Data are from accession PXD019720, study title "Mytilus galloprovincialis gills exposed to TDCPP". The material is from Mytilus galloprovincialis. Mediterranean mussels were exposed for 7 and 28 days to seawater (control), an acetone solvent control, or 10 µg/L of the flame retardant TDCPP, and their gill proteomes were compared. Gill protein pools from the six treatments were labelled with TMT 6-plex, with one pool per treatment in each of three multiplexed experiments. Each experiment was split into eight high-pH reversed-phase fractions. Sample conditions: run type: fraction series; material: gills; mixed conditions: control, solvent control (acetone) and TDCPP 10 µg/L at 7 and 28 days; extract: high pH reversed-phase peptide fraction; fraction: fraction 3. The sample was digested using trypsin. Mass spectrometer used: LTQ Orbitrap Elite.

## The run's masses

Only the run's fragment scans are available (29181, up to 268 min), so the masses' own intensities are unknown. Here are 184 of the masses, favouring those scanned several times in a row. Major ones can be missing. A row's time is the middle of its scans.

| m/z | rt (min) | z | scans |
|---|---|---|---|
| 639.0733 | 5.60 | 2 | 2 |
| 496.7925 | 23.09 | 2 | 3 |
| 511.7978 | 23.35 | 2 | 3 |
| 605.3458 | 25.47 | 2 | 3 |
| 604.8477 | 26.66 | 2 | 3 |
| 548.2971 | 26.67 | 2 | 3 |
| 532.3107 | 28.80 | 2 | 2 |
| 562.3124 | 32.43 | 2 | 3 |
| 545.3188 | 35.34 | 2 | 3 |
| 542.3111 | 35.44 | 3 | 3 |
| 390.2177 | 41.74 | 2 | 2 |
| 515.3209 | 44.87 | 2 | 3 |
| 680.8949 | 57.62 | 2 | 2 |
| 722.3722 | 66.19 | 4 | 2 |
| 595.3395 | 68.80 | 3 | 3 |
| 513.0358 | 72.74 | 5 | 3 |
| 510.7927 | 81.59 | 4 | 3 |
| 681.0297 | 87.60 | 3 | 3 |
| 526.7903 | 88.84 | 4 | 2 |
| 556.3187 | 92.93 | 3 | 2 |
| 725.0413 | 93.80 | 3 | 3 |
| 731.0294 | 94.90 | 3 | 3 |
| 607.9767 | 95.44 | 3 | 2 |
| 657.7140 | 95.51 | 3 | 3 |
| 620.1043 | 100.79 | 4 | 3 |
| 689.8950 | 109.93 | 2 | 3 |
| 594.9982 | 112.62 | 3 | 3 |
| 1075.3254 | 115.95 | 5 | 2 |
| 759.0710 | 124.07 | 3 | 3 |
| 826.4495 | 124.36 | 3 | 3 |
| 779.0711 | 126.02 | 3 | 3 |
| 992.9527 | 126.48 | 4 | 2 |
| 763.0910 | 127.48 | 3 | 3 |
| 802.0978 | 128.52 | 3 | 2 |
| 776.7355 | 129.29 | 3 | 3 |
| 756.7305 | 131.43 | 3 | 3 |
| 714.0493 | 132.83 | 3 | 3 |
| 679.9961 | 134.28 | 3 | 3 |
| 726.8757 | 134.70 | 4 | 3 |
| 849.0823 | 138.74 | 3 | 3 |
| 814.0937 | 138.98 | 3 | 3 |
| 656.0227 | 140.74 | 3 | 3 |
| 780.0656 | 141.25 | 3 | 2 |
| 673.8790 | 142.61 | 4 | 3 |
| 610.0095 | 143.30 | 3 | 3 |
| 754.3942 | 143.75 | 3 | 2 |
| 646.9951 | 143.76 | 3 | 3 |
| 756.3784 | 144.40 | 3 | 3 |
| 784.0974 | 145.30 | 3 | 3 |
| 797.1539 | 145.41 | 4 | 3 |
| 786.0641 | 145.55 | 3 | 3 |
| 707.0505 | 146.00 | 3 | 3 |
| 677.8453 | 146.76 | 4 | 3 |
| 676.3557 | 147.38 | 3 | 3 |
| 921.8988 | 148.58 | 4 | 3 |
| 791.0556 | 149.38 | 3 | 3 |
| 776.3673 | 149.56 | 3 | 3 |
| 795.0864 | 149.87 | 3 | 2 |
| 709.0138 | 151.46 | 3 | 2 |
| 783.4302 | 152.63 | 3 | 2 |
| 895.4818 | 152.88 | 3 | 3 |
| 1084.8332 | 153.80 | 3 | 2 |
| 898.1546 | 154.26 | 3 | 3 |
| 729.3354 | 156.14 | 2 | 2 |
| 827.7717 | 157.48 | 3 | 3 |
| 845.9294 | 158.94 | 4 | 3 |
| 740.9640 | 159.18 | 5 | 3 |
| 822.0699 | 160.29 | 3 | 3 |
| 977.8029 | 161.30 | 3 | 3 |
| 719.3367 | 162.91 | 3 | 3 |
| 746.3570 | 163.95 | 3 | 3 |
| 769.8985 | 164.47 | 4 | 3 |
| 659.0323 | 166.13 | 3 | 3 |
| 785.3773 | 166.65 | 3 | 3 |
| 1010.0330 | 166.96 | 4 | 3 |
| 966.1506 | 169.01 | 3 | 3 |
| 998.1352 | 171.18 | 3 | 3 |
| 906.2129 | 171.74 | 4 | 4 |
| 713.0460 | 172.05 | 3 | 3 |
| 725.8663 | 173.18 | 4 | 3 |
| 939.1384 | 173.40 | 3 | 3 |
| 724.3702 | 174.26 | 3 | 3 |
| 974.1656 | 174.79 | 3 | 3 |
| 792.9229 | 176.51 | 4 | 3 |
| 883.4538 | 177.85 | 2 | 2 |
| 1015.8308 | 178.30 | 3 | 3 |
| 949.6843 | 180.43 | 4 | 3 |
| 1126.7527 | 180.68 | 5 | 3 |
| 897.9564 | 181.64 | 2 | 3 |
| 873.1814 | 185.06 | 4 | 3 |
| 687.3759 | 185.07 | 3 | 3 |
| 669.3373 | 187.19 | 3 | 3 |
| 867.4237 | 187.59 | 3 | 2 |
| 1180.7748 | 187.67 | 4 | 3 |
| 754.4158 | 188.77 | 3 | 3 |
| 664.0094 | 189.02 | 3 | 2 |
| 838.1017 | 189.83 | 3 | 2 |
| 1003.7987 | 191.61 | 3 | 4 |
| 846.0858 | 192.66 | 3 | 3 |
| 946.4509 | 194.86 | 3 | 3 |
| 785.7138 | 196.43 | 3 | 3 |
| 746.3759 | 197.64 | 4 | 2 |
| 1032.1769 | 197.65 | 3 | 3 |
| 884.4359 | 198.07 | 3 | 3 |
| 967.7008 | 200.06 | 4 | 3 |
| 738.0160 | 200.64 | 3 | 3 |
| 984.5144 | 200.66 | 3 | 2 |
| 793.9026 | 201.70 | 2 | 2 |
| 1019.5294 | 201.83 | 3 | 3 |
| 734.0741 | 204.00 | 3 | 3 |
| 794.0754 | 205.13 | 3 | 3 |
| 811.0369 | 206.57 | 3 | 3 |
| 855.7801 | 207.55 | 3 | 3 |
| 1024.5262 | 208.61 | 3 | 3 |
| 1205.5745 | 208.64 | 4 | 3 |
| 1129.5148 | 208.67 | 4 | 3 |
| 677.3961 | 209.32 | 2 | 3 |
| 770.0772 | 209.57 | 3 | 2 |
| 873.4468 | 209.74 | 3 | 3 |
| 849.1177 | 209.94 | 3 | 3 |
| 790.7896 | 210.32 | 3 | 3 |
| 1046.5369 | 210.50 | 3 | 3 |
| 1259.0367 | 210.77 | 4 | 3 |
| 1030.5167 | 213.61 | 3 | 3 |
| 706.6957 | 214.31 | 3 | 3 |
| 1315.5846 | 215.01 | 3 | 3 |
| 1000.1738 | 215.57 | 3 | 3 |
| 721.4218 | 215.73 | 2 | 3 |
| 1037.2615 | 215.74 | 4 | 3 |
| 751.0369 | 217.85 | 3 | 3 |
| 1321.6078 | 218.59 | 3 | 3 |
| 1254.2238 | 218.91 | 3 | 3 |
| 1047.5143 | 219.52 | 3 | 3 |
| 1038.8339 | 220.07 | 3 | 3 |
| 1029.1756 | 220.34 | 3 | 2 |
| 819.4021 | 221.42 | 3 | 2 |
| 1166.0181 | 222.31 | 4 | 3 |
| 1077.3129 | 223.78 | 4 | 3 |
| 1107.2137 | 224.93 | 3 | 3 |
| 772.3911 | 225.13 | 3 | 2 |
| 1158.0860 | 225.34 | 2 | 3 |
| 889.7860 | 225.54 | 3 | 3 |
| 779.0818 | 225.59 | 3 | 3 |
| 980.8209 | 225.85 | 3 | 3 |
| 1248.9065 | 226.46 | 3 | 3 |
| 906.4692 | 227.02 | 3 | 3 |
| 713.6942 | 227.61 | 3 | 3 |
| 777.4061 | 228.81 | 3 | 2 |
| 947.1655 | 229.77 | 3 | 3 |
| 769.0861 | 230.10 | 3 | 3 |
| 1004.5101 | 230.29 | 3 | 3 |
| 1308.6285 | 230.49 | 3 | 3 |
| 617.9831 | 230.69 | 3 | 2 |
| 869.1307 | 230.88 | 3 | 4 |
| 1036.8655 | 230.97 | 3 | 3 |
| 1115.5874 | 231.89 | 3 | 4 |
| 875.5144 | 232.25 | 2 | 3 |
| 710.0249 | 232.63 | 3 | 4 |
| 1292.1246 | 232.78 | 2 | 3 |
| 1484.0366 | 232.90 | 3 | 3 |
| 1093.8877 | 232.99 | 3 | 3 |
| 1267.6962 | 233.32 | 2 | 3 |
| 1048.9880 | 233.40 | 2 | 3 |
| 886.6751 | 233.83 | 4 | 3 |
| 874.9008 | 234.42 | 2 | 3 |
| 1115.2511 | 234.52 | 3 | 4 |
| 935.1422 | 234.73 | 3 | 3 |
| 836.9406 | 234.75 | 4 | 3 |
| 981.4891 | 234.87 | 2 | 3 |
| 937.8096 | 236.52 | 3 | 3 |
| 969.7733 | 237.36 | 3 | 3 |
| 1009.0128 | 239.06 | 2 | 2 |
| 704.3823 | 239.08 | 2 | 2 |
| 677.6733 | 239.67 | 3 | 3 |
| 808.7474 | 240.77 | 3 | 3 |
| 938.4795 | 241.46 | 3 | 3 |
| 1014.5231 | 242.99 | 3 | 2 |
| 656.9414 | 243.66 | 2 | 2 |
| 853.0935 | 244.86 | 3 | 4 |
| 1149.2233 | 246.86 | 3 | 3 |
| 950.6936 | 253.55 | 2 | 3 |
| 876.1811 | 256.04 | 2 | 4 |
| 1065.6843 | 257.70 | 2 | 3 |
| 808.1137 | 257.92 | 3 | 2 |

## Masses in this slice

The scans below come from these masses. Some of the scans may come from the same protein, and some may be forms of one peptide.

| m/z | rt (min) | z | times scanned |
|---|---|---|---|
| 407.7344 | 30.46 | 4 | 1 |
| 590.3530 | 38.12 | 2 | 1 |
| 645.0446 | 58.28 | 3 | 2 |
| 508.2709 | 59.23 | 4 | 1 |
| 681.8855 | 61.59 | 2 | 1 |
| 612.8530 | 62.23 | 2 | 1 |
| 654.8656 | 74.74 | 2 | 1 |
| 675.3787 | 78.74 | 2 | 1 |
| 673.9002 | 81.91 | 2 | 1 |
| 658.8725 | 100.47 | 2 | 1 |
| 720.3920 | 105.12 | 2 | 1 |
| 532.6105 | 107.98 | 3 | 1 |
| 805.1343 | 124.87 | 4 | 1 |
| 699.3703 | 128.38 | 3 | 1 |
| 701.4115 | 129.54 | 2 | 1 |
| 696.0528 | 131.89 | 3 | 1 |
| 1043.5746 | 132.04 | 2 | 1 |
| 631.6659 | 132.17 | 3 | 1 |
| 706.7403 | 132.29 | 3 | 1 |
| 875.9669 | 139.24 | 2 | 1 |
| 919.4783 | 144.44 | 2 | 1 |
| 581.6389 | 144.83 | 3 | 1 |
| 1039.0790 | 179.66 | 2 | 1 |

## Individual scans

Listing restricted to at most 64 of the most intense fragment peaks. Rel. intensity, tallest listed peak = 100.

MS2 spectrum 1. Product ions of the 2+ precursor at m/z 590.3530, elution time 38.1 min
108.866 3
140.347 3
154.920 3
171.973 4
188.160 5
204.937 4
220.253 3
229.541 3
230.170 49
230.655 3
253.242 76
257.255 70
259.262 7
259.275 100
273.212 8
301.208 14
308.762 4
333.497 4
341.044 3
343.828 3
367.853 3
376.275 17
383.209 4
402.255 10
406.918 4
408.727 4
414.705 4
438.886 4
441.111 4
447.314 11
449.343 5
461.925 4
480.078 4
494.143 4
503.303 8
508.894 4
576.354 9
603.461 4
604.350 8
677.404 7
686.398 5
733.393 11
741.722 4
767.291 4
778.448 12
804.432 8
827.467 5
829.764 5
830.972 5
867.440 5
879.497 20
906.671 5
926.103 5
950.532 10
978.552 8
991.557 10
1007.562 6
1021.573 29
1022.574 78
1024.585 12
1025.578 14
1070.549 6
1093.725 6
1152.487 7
Ions assigned: 376.275 is y1 +K(+229.16) | 447.314 is y2 +A | 576.354 is y3 +E | 677.404 is y4 +T | 778.448 is y5 +T | 879.497 is y6 +T | 301.208 is b1 +(+229.16)-A | 402.255 is b2 +T | 503.303 is b3 +T | 604.350 is b4 +T | 733.393 is b5 +E | 804.432 is b6 +A | 273.212 is a1 | 230.170 is cleaved tag
Best candidate: (+229.16)-ATTTEAK(+229.16) (confidence 0.99)

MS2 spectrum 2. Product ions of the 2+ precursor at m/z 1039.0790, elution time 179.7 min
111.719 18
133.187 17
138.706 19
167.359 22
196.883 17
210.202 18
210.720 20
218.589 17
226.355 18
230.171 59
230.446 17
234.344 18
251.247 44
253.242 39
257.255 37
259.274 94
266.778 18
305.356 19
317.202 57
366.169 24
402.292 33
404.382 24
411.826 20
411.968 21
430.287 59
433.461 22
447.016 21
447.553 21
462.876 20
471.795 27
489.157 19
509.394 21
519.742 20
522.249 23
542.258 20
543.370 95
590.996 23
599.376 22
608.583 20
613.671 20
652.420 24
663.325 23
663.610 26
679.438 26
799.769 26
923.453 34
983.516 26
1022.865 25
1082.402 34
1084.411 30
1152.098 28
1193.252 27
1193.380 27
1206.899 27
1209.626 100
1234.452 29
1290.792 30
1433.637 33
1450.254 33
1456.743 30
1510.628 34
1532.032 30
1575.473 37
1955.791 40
Ions assigned: 652.420 is y3 +LYK(+229.16) | 983.516 is y6 +TDD | 1209.626 is y8 +PE | 317.202 is b1 +(+229.16)-S | 430.287 is b2 +L | 543.370 is b3 +L | 402.292 is a2 | 230.171 is cleaved tag
Best candidate: (+229.16)-SLLPIDPETDDLYK(+229.16) (confidence 0.90)

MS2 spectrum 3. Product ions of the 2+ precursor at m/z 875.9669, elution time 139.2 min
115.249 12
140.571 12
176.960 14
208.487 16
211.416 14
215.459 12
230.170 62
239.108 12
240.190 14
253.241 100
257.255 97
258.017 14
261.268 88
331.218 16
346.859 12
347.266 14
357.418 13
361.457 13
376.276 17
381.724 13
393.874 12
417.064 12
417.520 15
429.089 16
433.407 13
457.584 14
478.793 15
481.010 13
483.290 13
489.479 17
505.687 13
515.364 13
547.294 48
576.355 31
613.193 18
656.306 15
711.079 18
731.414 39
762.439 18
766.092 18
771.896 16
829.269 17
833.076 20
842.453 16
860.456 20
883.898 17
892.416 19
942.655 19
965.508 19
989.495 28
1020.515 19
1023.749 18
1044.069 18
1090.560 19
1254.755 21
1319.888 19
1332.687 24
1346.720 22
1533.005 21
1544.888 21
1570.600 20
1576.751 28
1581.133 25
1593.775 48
Ions assigned: 376.276 is y1 +K(+229.16) | 576.355 is y3 +AE | 762.439 is y4 +W | 1020.515 is y6 +EE | 331.218 is b1 +(+229.16)-T | 547.294 is b3 +TD | 731.414 is b5 +LA | 860.456 is b6 +E | 989.495 is b7 +E | 842.453 is b6-H2O | 230.170 is cleaved tag
Best candidate: (+229.16)-TTDLAEEWAEK(+229.16) (confidence 0.99)

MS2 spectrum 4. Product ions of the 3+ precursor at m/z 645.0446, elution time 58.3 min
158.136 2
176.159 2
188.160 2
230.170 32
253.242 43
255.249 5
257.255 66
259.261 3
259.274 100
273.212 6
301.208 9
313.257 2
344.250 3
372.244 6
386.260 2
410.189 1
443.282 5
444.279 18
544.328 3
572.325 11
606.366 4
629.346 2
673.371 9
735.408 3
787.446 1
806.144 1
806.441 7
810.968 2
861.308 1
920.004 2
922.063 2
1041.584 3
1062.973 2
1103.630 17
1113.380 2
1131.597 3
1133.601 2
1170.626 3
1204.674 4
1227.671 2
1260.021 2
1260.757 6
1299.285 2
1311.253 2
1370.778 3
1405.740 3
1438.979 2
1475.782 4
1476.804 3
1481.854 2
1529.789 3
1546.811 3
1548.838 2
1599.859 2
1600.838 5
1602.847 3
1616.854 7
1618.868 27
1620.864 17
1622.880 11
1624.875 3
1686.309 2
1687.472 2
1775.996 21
Ions assigned: 606.366 is y3 +K(+229.16)TE | 735.408 is y4 +E | 806.441 is y5 +A | 1260.757 is y7 +PK(+229.16) | 301.208 is b1 +(+229.16)-A | 372.244 is b2 +A | 443.282 is b3 +A | 572.325 is b4 +E | 673.371 is b5 +T | 273.212 is a1 | 344.250 is a2 | 544.328 is a4 | 230.170 is cleaved tag
Best candidate: (+229.16)-AAAETPK(+229.16)AEK(+229.16)TE (confidence 0.90)

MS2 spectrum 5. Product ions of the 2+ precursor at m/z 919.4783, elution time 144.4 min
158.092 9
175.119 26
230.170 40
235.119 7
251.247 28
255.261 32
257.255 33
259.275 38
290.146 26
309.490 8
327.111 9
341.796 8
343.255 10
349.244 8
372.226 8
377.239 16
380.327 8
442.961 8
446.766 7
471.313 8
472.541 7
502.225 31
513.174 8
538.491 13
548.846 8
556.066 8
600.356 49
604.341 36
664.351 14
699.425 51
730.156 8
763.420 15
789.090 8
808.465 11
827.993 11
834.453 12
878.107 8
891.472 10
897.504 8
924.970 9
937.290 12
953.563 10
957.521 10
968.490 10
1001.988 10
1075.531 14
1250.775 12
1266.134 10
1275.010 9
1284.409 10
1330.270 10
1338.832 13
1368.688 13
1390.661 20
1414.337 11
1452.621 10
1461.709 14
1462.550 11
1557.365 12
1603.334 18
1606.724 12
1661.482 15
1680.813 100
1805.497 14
Ions assigned: 175.119 is y1 +R | 604.341 is y6 | 1075.531 is y11 | 1390.661 is y14 +SEV | 1461.709 is y15 +A | 377.239 is b1 +(+229.16)-F | 664.351 is b4 +ASE | 763.420 is b5 +V | 834.453 is b6 +A | 891.472 is b7 +G | 158.092 is y1-NH3 | 349.244 is a1 | 230.170 is cleaved tag
Best candidate: (+229.16)-FASEVAGVEDLGTTGR (confidence 0.99)

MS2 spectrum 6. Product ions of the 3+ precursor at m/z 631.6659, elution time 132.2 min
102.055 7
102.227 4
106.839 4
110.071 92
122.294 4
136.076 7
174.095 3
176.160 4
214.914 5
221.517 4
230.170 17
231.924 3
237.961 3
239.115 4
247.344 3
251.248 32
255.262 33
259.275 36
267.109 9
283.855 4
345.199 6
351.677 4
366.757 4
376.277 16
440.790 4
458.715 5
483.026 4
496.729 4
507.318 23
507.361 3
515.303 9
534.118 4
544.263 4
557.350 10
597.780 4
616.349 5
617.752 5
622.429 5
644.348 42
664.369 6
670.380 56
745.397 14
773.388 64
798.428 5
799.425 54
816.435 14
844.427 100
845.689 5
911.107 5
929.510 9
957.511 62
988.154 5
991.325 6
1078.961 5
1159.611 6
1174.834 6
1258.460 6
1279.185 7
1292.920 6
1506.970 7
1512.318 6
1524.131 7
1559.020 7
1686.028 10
Ions assigned: 376.277 is y1 +K(+229.16) | 507.318 is y2 +M | 670.380 is y3 +Y | 799.425 is y4 +E | 345.199 is b1 +(+229.16)-D | 515.303 is b3 +LG | 644.348 is b4 +E | 773.388 is b5 +E | 844.427 is b6 +A | 957.511 is b7 +L | 616.349 is a4 | 745.397 is a5 | 816.435 is a6 | 929.510 is a7 | 239.115 is HE-CO internal | 267.109 is HE internal | 102.055 is Imm-E | 110.071 is Imm-H | 136.076 is Imm-Y | 230.170 is cleaved tag
Best candidate: (+229.16)-DLGEEALHEYMK(+229.16) (confidence 0.99)

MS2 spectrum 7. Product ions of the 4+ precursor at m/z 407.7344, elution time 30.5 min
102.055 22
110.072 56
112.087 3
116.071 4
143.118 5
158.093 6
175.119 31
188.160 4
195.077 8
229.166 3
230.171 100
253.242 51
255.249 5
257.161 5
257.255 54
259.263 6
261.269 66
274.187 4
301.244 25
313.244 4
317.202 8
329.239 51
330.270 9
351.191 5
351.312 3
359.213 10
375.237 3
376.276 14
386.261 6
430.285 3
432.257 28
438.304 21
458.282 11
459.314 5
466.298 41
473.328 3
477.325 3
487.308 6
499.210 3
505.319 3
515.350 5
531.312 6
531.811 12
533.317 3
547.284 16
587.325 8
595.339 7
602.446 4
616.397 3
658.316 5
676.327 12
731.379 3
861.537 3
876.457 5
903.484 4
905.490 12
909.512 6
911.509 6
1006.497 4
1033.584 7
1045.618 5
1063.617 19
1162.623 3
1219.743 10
Ions assigned: 175.119 is y1 +R | 274.187 is y2 +V | 375.237 is y3 +T | 432.257 is y4 +G | 547.284 is y5 +D | 676.327 is y6 +E | 1033.584 is y7 +K(+229.16) | 1162.623 is y8 +E | 329.239 is b1 +(+229.16)-V | 466.298 is b2 +H | 595.339 is b3 +E | 158.093 is y1-NH3 | 257.161 is y2-NH3 | 658.316 is y6-H2O | 301.244 is a1 | 438.304 is a2 | 731.379 is EK(+229.16)ED internal | 102.055 is Imm-E | 110.072 is Imm-H | 112.087 is Imm-R-NH3 | 230.171 is cleaved tag
Best candidate: (+229.16)-VHEK(+229.16)EDGTVR (confidence 0.99)

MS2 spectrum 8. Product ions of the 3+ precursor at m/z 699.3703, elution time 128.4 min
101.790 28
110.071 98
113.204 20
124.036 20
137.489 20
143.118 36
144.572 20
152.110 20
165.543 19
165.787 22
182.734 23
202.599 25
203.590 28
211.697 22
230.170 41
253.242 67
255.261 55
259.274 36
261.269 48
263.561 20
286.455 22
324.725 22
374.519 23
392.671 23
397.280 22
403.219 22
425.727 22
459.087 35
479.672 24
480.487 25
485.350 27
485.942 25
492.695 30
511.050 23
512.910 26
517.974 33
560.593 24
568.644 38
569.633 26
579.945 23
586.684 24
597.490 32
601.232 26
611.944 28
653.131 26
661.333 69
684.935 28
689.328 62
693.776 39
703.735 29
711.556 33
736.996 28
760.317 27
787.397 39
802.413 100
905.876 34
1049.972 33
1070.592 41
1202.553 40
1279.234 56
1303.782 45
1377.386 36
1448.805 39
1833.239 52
Ions assigned: 787.397 is y7 | 1070.592 is y10 +AIV | 689.328 is b5 | 802.413 is b6 +I | 661.333 is a5 | 110.071 is Imm-H | 230.170 is cleaved tag
Best candidate: (+229.16)-EDGSAIHSAIVEVAQNAR (confidence 0.60); alternatively none of these (confidence 0.40)

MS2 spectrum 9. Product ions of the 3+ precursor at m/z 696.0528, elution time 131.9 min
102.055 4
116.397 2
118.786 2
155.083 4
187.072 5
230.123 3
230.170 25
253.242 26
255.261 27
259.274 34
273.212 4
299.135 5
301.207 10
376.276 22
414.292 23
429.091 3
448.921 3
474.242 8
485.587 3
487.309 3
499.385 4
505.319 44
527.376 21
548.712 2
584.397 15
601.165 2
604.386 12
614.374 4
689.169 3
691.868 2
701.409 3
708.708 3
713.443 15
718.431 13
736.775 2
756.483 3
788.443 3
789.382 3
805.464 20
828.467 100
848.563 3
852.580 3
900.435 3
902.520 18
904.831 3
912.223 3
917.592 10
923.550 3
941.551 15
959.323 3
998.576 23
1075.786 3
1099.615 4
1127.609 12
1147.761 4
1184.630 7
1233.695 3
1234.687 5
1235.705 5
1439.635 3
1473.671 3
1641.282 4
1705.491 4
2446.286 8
Ions assigned: 376.276 is y1 +K(+229.16) | 505.319 is y2 +E | 604.386 is y3 +V | 718.431 is y4 +N | 805.464 is y5 +S | 902.520 is y6 +P | 301.207 is b1 +(+229.16)-A | 414.292 is b2 +L | 527.376 is b3 +I | 584.397 is b4 +G | 713.443 is b5 +E | 828.467 is b6 +D | 941.551 is b7 +I | 998.576 is b8 +G | 1127.609 is b9 +E | 1184.630 is b10 +G | 487.309 is y2-H2O | 701.409 is y4-NH3 | 788.443 is y5-NH3 | 923.550 is b7-H2O | 273.212 is a1 | 499.385 is a3 | 1099.615 is a9 | 155.083 is GP internal | 187.072 is GE internal | 299.135 is PSN internal | 102.055 is Imm-E | 230.170 is cleaved tag
Best candidate: (+229.16)-ALIGEDIGEGPSNVEK(+229.16) (confidence 0.99)

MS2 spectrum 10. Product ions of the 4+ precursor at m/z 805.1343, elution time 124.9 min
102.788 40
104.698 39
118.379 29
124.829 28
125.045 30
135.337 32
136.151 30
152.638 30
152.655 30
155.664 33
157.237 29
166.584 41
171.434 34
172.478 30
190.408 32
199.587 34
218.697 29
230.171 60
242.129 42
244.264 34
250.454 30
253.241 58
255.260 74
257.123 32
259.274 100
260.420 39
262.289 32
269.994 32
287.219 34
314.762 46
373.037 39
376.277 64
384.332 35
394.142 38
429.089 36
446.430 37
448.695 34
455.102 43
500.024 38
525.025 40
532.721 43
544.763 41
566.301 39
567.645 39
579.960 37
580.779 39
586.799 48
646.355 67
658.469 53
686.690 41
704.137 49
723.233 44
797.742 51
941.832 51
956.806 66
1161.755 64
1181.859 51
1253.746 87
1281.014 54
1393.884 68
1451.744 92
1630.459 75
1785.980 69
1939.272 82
Ions assigned: no assignments
Best candidate: none found

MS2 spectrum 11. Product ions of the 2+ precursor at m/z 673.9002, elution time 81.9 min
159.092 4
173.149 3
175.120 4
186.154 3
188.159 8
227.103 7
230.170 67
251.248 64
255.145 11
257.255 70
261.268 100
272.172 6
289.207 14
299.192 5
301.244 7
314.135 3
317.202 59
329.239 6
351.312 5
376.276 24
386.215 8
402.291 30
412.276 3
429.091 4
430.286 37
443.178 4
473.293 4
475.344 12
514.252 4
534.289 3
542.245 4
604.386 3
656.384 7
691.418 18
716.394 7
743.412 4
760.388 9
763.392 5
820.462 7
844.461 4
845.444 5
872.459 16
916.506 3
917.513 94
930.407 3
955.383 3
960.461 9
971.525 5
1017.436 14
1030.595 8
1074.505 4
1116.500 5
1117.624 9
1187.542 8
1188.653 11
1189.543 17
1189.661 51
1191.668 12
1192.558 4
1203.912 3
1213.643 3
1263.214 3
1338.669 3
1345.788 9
Ions assigned: 376.276 is y1 +K(+229.16) | 475.344 is y2 +V | 604.386 is y3 +E | 691.418 is y4 +S | 820.462 is y5 +E | 917.513 is y6 +P | 1030.595 is y7 +I | 317.202 is b1 +(+229.16)-S | 430.286 is b2 +I | 656.384 is b4 +PE | 743.412 is b5 +S | 872.459 is b6 +E | 971.525 is b7 +V | 412.276 is b2-H2O | 289.207 is a1 | 402.291 is a2 | 844.461 is a6 | 314.135 is PES internal | 443.178 is PESE internal | 542.245 is PESEV internal | 230.170 is cleaved tag
Best candidate: (+229.16)-SIPESEVK(+229.16) (confidence 0.99)

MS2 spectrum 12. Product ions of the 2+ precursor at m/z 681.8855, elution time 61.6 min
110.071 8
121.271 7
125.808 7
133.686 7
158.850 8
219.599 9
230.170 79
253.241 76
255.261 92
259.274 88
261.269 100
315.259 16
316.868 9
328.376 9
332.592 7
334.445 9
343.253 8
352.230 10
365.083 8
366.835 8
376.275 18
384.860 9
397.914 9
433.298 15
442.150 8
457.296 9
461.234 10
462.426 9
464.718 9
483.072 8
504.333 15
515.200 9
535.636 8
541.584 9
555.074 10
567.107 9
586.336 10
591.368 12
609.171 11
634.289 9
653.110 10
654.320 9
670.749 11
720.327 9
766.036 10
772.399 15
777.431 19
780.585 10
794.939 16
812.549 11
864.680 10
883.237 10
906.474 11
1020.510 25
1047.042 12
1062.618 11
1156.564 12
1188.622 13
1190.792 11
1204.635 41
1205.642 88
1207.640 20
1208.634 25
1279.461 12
Ions assigned: 376.275 is y1 +K(+229.16) | 433.298 is y2 +G | 504.333 is y3 +A | 591.368 is y4 +S | 777.431 is y6 +GE | 906.474 is y7 +E | 1020.510 is y8 +N | 343.253 is b1 +(+229.16)-I | 457.296 is b2 +N | 586.336 is b3 +E | 772.399 is b5 +GE | 315.259 is a1 | 230.170 is cleaved tag
Best candidate: (+229.16)-INEGESAGK(+229.16) (confidence 0.90)

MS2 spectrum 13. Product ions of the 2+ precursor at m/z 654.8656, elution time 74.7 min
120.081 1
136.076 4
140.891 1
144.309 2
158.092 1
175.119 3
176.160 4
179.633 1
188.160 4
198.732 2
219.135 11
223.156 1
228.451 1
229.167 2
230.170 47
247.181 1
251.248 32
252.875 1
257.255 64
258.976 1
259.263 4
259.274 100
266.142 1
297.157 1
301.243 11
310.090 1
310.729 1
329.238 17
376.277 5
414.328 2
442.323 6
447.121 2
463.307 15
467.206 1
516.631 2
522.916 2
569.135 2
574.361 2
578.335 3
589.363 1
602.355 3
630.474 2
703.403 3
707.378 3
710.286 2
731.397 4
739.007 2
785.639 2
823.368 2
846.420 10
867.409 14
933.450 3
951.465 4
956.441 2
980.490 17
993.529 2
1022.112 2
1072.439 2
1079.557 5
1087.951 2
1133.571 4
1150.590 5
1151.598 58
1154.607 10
Ions assigned: 376.277 is y1 +K(+229.16) | 463.307 is y2 +S | 578.335 is y3 +D | 707.378 is y4 +E | 867.409 is y5 +C(+57.02) | 980.490 is y6 +I | 329.238 is b1 +(+229.16)-V | 442.323 is b2 +I | 602.355 is b3 +C(+57.02) | 731.397 is b4 +E | 846.420 is b5 +D | 933.450 is b6 +S | 301.243 is a1 | 414.328 is a2 | 574.361 is a3 | 703.403 is a4 | 230.170 is cleaved tag
Best candidate: (+229.16)-VIC(+57.02)EDSK(+229.16) (confidence 0.99)

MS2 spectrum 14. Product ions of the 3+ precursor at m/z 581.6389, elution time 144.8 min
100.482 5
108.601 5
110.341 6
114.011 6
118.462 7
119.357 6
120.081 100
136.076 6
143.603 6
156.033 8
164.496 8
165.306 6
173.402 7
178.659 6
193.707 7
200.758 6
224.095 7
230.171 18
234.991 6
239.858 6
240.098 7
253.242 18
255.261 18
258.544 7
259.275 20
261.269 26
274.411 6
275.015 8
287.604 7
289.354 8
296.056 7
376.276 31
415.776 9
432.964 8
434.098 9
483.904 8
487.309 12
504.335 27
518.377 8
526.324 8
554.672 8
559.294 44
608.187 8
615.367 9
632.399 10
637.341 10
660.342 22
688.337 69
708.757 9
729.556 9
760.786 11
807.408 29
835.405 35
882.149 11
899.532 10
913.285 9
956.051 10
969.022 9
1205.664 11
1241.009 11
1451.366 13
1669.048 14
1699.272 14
Ions assigned: 376.276 is y1 +K(+229.16) | 504.335 is y2 +Q | 632.399 is y3 +Q | 559.294 is b3 +(+229.16)-DVD | 688.337 is b4 +E | 835.405 is b5 +F | 487.309 is y2-NH3 | 615.367 is y3-NH3 | 660.342 is a4 | 807.408 is a5 | 120.081 is Imm-F | 230.171 is cleaved tag
Best candidate: (+229.16)-DVDEFFEQQK(+229.16) (confidence 0.99)

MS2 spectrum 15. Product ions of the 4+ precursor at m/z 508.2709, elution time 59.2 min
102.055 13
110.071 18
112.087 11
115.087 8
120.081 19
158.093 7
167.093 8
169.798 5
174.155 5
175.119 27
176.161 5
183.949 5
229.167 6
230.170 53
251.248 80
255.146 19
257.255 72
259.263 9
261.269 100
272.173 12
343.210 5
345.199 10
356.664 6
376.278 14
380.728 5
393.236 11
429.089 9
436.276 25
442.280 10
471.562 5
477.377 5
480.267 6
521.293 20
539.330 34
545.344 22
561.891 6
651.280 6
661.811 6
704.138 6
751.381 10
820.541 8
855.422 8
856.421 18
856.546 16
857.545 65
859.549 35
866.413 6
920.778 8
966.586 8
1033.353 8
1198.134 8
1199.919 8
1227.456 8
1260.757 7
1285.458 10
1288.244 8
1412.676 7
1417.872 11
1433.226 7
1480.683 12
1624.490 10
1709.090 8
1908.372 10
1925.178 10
Ions assigned: 175.119 is y1 +R | 272.173 is y2 +P | 343.210 is y3 +A | 442.280 is y4 +V | 539.330 is y5 +P | 521.293 is b3 +(+229.16)-SFG | 751.381 is b5 +TE | 866.413 is b6 +D | 158.093 is y1-NH3 | 255.146 is y2-NH3 | 436.276 is a2 | 102.055 is Imm-E | 112.087 is Imm-R-NH3 | 120.081 is Imm-F | 230.170 is cleaved tag
Best candidate: (+229.16)-SFGTEDRPTDRPVAPR (confidence 0.99)

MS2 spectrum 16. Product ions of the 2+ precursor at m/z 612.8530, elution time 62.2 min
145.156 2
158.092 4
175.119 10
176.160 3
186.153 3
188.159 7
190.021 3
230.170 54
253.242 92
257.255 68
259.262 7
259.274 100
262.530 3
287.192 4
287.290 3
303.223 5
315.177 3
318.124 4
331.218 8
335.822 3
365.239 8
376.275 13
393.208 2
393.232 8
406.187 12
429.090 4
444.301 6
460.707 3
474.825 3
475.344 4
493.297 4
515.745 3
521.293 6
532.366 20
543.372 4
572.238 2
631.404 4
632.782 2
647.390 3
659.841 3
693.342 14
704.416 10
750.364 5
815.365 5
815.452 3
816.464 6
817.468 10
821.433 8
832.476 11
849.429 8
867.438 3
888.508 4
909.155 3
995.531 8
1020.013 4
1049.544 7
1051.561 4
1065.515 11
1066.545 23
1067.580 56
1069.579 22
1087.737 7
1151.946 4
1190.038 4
Ions assigned: 376.275 is y1 +K(+229.16) | 475.344 is y2 +V | 532.366 is y3 +G | 647.390 is y4 +D | 704.416 is y5 +G | 832.476 is y6 +Q | 393.232 is b1 +(+229.16)-Y | 521.293 is b2 +Q | 693.342 is b4 +GD | 750.364 is b5 +G | 849.429 is b6 +V | 815.452 is y6-NH3 | 365.239 is a1 | 493.297 is a2 | 821.433 is a6 | 230.170 is cleaved tag
Best candidate: (+229.16)-YQGDGVK(+229.16) (confidence 0.99)

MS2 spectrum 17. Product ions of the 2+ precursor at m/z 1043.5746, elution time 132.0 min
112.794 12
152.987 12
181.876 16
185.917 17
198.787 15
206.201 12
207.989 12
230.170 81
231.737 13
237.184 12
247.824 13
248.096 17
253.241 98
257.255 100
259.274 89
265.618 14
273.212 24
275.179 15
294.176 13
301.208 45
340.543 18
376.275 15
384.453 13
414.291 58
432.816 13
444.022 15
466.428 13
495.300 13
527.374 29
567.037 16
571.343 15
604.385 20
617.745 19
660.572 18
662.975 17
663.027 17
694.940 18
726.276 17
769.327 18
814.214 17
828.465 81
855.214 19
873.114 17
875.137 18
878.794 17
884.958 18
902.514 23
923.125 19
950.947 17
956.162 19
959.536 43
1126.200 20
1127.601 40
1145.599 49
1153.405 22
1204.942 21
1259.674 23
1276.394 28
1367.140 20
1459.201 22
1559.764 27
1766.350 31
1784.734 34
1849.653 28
The same neutral mass as scan 9, in a different charge state and at about the same time. Recurring here: that scan's b1, b2, b3, b6, y1, y3 and y6.
Ions assigned: 376.275 is y1 +K(+229.16) | 604.385 is y3 +VE | 902.514 is y6 +PSN | 959.536 is y7 +G | 1145.599 is y9 +GE | 1559.764 is y13 | 301.208 is b1 +(+229.16)-A | 414.291 is b2 +L | 527.374 is b3 +I | 828.465 is b6 +GED | 884.958 is y15-NH3^2+ | 273.212 is a1 | 230.170 is cleaved tag
Best candidate: (+229.16)-ALIGEDIGEGPSNVEK(+229.16) (confidence 0.99)

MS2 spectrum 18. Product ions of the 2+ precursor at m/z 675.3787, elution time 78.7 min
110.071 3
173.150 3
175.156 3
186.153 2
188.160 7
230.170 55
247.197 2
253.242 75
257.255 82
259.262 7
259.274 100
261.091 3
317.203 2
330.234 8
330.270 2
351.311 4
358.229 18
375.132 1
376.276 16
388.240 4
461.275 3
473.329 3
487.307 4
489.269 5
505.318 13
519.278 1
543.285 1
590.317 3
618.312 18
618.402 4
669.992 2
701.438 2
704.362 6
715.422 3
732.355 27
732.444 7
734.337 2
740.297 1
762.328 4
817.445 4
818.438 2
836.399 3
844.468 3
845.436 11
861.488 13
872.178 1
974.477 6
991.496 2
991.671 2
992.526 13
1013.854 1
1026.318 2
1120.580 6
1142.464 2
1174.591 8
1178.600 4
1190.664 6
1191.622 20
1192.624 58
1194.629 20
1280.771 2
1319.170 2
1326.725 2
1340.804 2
Ions assigned: 376.276 is y1 +K(+229.16) | 505.318 is y2 +E | 618.402 is y3 +I | 732.444 is y4 +N | 861.488 is y5 +E | 992.526 is y6 +M | 358.229 is b1 +(+229.16)-Q | 489.269 is b2 +M | 618.312 is b3 +E | 732.355 is b4 +N | 845.436 is b5 +I | 974.477 is b6 +E | 487.307 is y2-H2O | 715.422 is y4-NH3 | 844.468 is y5-NH3 | 330.234 is a1 | 461.275 is a2 | 590.317 is a3 | 704.362 is a4 | 817.445 is a5 | 375.132 is MEN internal | 230.170 is cleaved tag
Best candidate: (+229.16)-QMENIEK(+229.16) (confidence 0.99)

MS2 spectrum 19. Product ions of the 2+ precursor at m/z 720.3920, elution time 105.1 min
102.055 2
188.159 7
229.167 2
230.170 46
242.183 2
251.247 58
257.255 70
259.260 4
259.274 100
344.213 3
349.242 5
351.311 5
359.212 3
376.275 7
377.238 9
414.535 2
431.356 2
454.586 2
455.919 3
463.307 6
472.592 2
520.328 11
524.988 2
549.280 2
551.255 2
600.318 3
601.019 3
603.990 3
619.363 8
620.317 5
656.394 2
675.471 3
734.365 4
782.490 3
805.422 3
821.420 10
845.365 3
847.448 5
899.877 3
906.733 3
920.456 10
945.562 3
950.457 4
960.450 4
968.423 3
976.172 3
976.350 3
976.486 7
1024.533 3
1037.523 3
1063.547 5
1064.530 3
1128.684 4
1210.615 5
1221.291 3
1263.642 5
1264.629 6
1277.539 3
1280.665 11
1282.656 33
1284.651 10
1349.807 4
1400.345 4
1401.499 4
Ions assigned: 376.275 is y1 +K(+229.16) | 463.307 is y2 +S | 520.328 is y3 +G | 821.420 is y6 +GED | 950.457 is y7 +E | 1063.547 is y8 +L | 377.238 is b1 +(+229.16)-F | 619.363 is b3 +LE | 805.422 is b5 +GE | 920.456 is b6 +D | 349.242 is a1 | 102.055 is Imm-E | 230.170 is cleaved tag
Best candidate: (+229.16)-FLEGEDGSK(+229.16) (confidence 0.90)

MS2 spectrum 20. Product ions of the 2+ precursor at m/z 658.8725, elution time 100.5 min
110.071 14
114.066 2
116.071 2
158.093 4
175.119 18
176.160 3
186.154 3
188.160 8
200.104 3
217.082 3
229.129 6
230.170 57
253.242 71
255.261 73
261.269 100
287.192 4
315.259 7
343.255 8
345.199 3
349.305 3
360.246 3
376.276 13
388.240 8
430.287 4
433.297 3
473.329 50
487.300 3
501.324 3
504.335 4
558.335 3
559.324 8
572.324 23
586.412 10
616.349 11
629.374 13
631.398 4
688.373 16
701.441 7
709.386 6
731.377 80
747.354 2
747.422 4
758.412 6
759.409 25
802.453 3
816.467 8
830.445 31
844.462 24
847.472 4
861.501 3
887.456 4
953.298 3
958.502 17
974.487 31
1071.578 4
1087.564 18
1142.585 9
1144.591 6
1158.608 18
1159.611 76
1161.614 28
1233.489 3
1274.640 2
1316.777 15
Ions assigned: 175.119 is y1 +R | 487.300 is y4 +QLA | 558.335 is y5 +A | 629.374 is y6 +A | 758.412 is y7 +E | 887.456 is y8 +E | 974.487 is y9 +S | 343.255 is b1 +(+229.16)-L | 430.287 is b2 +S | 559.324 is b3 +E | 688.373 is b4 +E | 759.409 is b5 +A | 830.445 is b6 +A | 958.502 is b7 +Q | 1071.578 is b8 +L | 158.093 is y1-NH3 | 229.129 is y2-NH3 | 315.259 is a1 | 802.453 is a6 | 230.170 is cleaved tag
Best candidate: (+229.16)-LSEEAAQLAR (confidence 0.99)
Looks chimeric with: (+229.16)-GTIDDIPK(+229.16) (2+), giving 376.276 is y1 | 388.240 is b2 | 473.329 is y2 | 501.324 is b3 | 586.412 is y3 | 616.349 is b4 | 701.441 is y4 | 731.377 is b5 | 816.467 is y5 | 844.462 is b6

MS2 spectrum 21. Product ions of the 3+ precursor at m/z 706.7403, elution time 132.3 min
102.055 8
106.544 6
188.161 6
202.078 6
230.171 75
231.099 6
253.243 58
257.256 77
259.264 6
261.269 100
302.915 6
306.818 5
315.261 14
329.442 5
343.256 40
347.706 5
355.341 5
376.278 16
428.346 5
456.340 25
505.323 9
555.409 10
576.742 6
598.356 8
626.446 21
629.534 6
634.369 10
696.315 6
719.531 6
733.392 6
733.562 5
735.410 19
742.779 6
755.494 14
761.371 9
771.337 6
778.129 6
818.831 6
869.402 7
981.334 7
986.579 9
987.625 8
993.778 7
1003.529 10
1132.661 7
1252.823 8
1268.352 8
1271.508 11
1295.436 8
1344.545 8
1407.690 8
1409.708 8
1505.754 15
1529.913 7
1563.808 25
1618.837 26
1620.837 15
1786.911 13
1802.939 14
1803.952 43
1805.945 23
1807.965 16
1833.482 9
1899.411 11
Ions assigned: 376.278 is y1 +K(+229.16) | 505.323 is y2 +E | 634.369 is y3 +E | 735.410 is y4 +T | 1563.808 is y11 | 343.256 is b1 +(+229.16)-L | 456.340 is b2 +I | 555.409 is b3 +V | 626.446 is b4 +A | 755.494 is b5 +E | 1003.529 is y6-NH3 | 315.261 is a1 | 428.346 is a2 | 102.055 is Imm-E | 230.171 is cleaved tag
Best candidate: (+229.16)-LIVAETELERTEEK(+229.16) (confidence 0.99)

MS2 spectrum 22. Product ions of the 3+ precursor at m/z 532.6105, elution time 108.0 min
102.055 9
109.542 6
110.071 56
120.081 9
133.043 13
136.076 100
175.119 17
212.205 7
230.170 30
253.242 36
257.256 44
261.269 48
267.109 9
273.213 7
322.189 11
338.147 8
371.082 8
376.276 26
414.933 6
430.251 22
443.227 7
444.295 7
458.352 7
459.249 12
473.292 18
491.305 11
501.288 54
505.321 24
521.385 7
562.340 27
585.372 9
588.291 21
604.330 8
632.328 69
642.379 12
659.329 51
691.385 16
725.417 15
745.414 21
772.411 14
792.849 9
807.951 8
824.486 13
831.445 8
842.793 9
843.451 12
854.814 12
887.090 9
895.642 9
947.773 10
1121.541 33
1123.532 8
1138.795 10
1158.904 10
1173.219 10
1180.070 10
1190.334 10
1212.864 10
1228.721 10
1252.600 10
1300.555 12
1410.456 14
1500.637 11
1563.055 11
Ions assigned: 376.276 is y1 +K(+229.16) | 491.305 is y2 +D | 562.340 is y3 +A | 691.385 is y4 +E | 430.251 is b2 +(+229.16)-AE | 501.288 is b3 +A | 632.328 is b4 +M | 745.414 is b5 +L | 273.213 is a1 | 473.292 is a3 | 604.330 is a4 | 102.055 is Imm-E | 133.043 is Imm-C(cam) | 230.170 is cleaved tag
Best candidate: (+229.16)-AEAMLC(+57.02)EADK(+229.16) (confidence 0.99)
Looks chimeric with: (+229.16)-RAQEEYDAYIAEHFR (4+), giving 175.119 is y1 | 322.189 is y2 | 459.249 is y3 | 585.372 is b3 | 588.291 is y4 | 659.329 is y5 | 772.411 is y6 | 843.451 is b5 | 1121.541 is b7

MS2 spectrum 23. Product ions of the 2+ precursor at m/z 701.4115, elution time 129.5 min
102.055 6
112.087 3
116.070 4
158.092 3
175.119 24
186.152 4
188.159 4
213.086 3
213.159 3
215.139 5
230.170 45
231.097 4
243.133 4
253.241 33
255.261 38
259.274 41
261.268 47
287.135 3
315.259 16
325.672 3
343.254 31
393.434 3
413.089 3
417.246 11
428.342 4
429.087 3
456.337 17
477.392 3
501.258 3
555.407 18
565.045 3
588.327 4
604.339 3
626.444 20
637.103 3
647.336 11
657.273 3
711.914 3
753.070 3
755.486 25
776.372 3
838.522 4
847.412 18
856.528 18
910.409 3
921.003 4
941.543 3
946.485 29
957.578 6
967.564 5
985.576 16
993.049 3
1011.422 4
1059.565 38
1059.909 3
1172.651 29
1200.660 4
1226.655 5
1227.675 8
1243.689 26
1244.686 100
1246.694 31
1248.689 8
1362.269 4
Compared with scan 21, the neutral mass is about 716.39 Da lighter. Shared peaks include scan 21's b1, b2, b3, b4 and b5. Shifted by that mass: that scan's y11 to 847.412 (y7 here).
Ions assigned: 175.119 is y1 +R | 417.246 is y3 +LE | 647.336 is y5 +TE | 776.372 is y6 +E | 847.412 is y7 +A | 946.485 is y8 +V | 1059.565 is y9 +I | 343.254 is b1 +(+229.16)-L | 456.337 is b2 +I | 555.407 is b3 +V | 626.444 is b4 +A | 755.486 is b5 +E | 856.528 is b6 +T | 985.576 is b7 +E | 158.092 is y1-NH3 | 287.135 is y2-NH3 | 838.522 is b6-H2O | 967.564 is b7-H2O | 315.259 is a1 | 428.342 is a2 | 957.578 is a7 | 102.055 is Imm-E | 112.087 is Imm-R-NH3 | 230.170 is cleaved tag
Best candidate: (+229.16)-LIVAETELER (confidence 0.99)

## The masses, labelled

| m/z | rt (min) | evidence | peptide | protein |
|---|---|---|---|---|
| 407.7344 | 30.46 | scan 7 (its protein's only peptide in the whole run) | (+229.16)-VHEK(+229.16)EDGTVR | Signal peptidase complex catalytic subunit SEC11 (A0A8B6BZM8) (rests on one peptide) |
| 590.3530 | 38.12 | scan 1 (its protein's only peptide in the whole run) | (+229.16)-ATTTEAK(+229.16) | Uncharacterized protein (A0A8B6BUP0) (rests on one peptide) |
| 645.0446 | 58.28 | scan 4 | (+229.16)-AAAETPK(+229.16)AEK(+229.16)TE | Histone H1/5 (A0A8B6ETA9) |
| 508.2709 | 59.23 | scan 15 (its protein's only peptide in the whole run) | (+229.16)-SFGTEDRPTDRPVAPR | Protein LSM14 (A0A8B6BXL3) (rests on one peptide) |
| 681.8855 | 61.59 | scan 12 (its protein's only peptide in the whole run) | (+229.16)-INEGESAGK(+229.16) | cellulase (A0A8B6CAT4) (rests on one peptide) |
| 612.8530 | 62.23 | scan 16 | (+229.16)-YQGDGVK(+229.16) | Zonadhesin (A0A8B6D481) |
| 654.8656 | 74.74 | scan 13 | (+229.16)-VIC(+57.02)EDSK(+229.16) | Zonadhesin (A0A8B6D481) |
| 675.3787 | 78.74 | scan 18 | (+229.16)-QMENIEK(+229.16) | Transgelin (A0A8B6E9J1) |
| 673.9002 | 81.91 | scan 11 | (+229.16)-SIPESEVK(+229.16) | Collagen, type IX, alpha (A0A8B6GDL1) |
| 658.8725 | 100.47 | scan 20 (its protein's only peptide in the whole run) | (+229.16)-LSEEAAQLAR | Uncharacterized protein (A0A8B6E764) (rests on one peptide) |
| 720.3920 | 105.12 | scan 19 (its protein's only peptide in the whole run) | (+229.16)-FLEGEDGSK(+229.16) | Sulfotransferase domain-containing protein (A0A8B6EHG3) (rests on one peptide) |
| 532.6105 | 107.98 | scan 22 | (+229.16)-AEAMLC(+57.02)EADK(+229.16) | Plastin-3 (A0A8B6C763) |
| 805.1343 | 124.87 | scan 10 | not assigned | - |
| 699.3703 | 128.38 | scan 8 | (+229.16)-EDGSAIHSAIVEVAQNAR (uncertain) | NADH-ubiquinone oxidoreductase 75 kDa subunit, mitochondrial (A0A8B6H6W6), if the peptide is right |
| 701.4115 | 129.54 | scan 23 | (+229.16)-LIVAETELER | Tropomyosin (A0A8B6F4Z9) |
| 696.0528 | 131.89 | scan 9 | (+229.16)-ALIGEDIGEGPSNVEK(+229.16) | Transgelin (A0A8B6E9J1) |
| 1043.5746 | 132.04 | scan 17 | (+229.16)-ALIGEDIGEGPSNVEK(+229.16) | Transgelin (A0A8B6E9J1) |
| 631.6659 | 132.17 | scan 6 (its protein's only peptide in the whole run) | (+229.16)-DLGEEALHEYMK(+229.16) | Formyltetrahydrofolate dehydrogenase (A0A8B6EE15) (rests on one peptide) |
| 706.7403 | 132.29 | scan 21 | (+229.16)-LIVAETELERTEEK(+229.16) | Tropomyosin (A0A8B6F4Z9) |
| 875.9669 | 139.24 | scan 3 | (+229.16)-TTDLAEEWAEK(+229.16) | Transgelin (A0A8B6E9J1) |
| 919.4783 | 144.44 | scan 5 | (+229.16)-FASEVAGVEDLGTTGR | NADH-ubiquinone oxidoreductase 75 kDa subunit, mitochondrial (A0A8B6H6W6) |
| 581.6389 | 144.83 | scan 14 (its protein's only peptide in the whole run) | (+229.16)-DVDEFFEQQK(+229.16) | Sorting nexin (A0A8B6E5I6) (rests on one peptide) |
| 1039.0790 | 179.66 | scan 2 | (+229.16)-SLLPIDPETDDLYK(+229.16) | Plastin-3 (A0A8B6C763) |

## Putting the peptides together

- Scans 2 and 22: 2 peptides of Plastin-3 (MGAL_10B016256, A0A8B6C763). These scans cover residues 142-155 and 329-338 of its 623 residues.
- Scans 3, 9, 17 and 18: 3 peptides of Transgelin (MGAL_10B011673, A0A8B6E9J1). These scans cover residues 36-51, 95-101 and 583-593 of its 614 residues.
- Scans 13 and 16: 2 peptides of Zonadhesin (MGAL_10B036615, A0A8B6D481). These scans cover residues 26-32 and 353-359 of its 2485 residues.
- Scans 21 and 23: 2 peptides of Tropomyosin (MGAL_10B038529, A0A8B6F4Z9). These scans cover residues 169-182 of its 284 residues.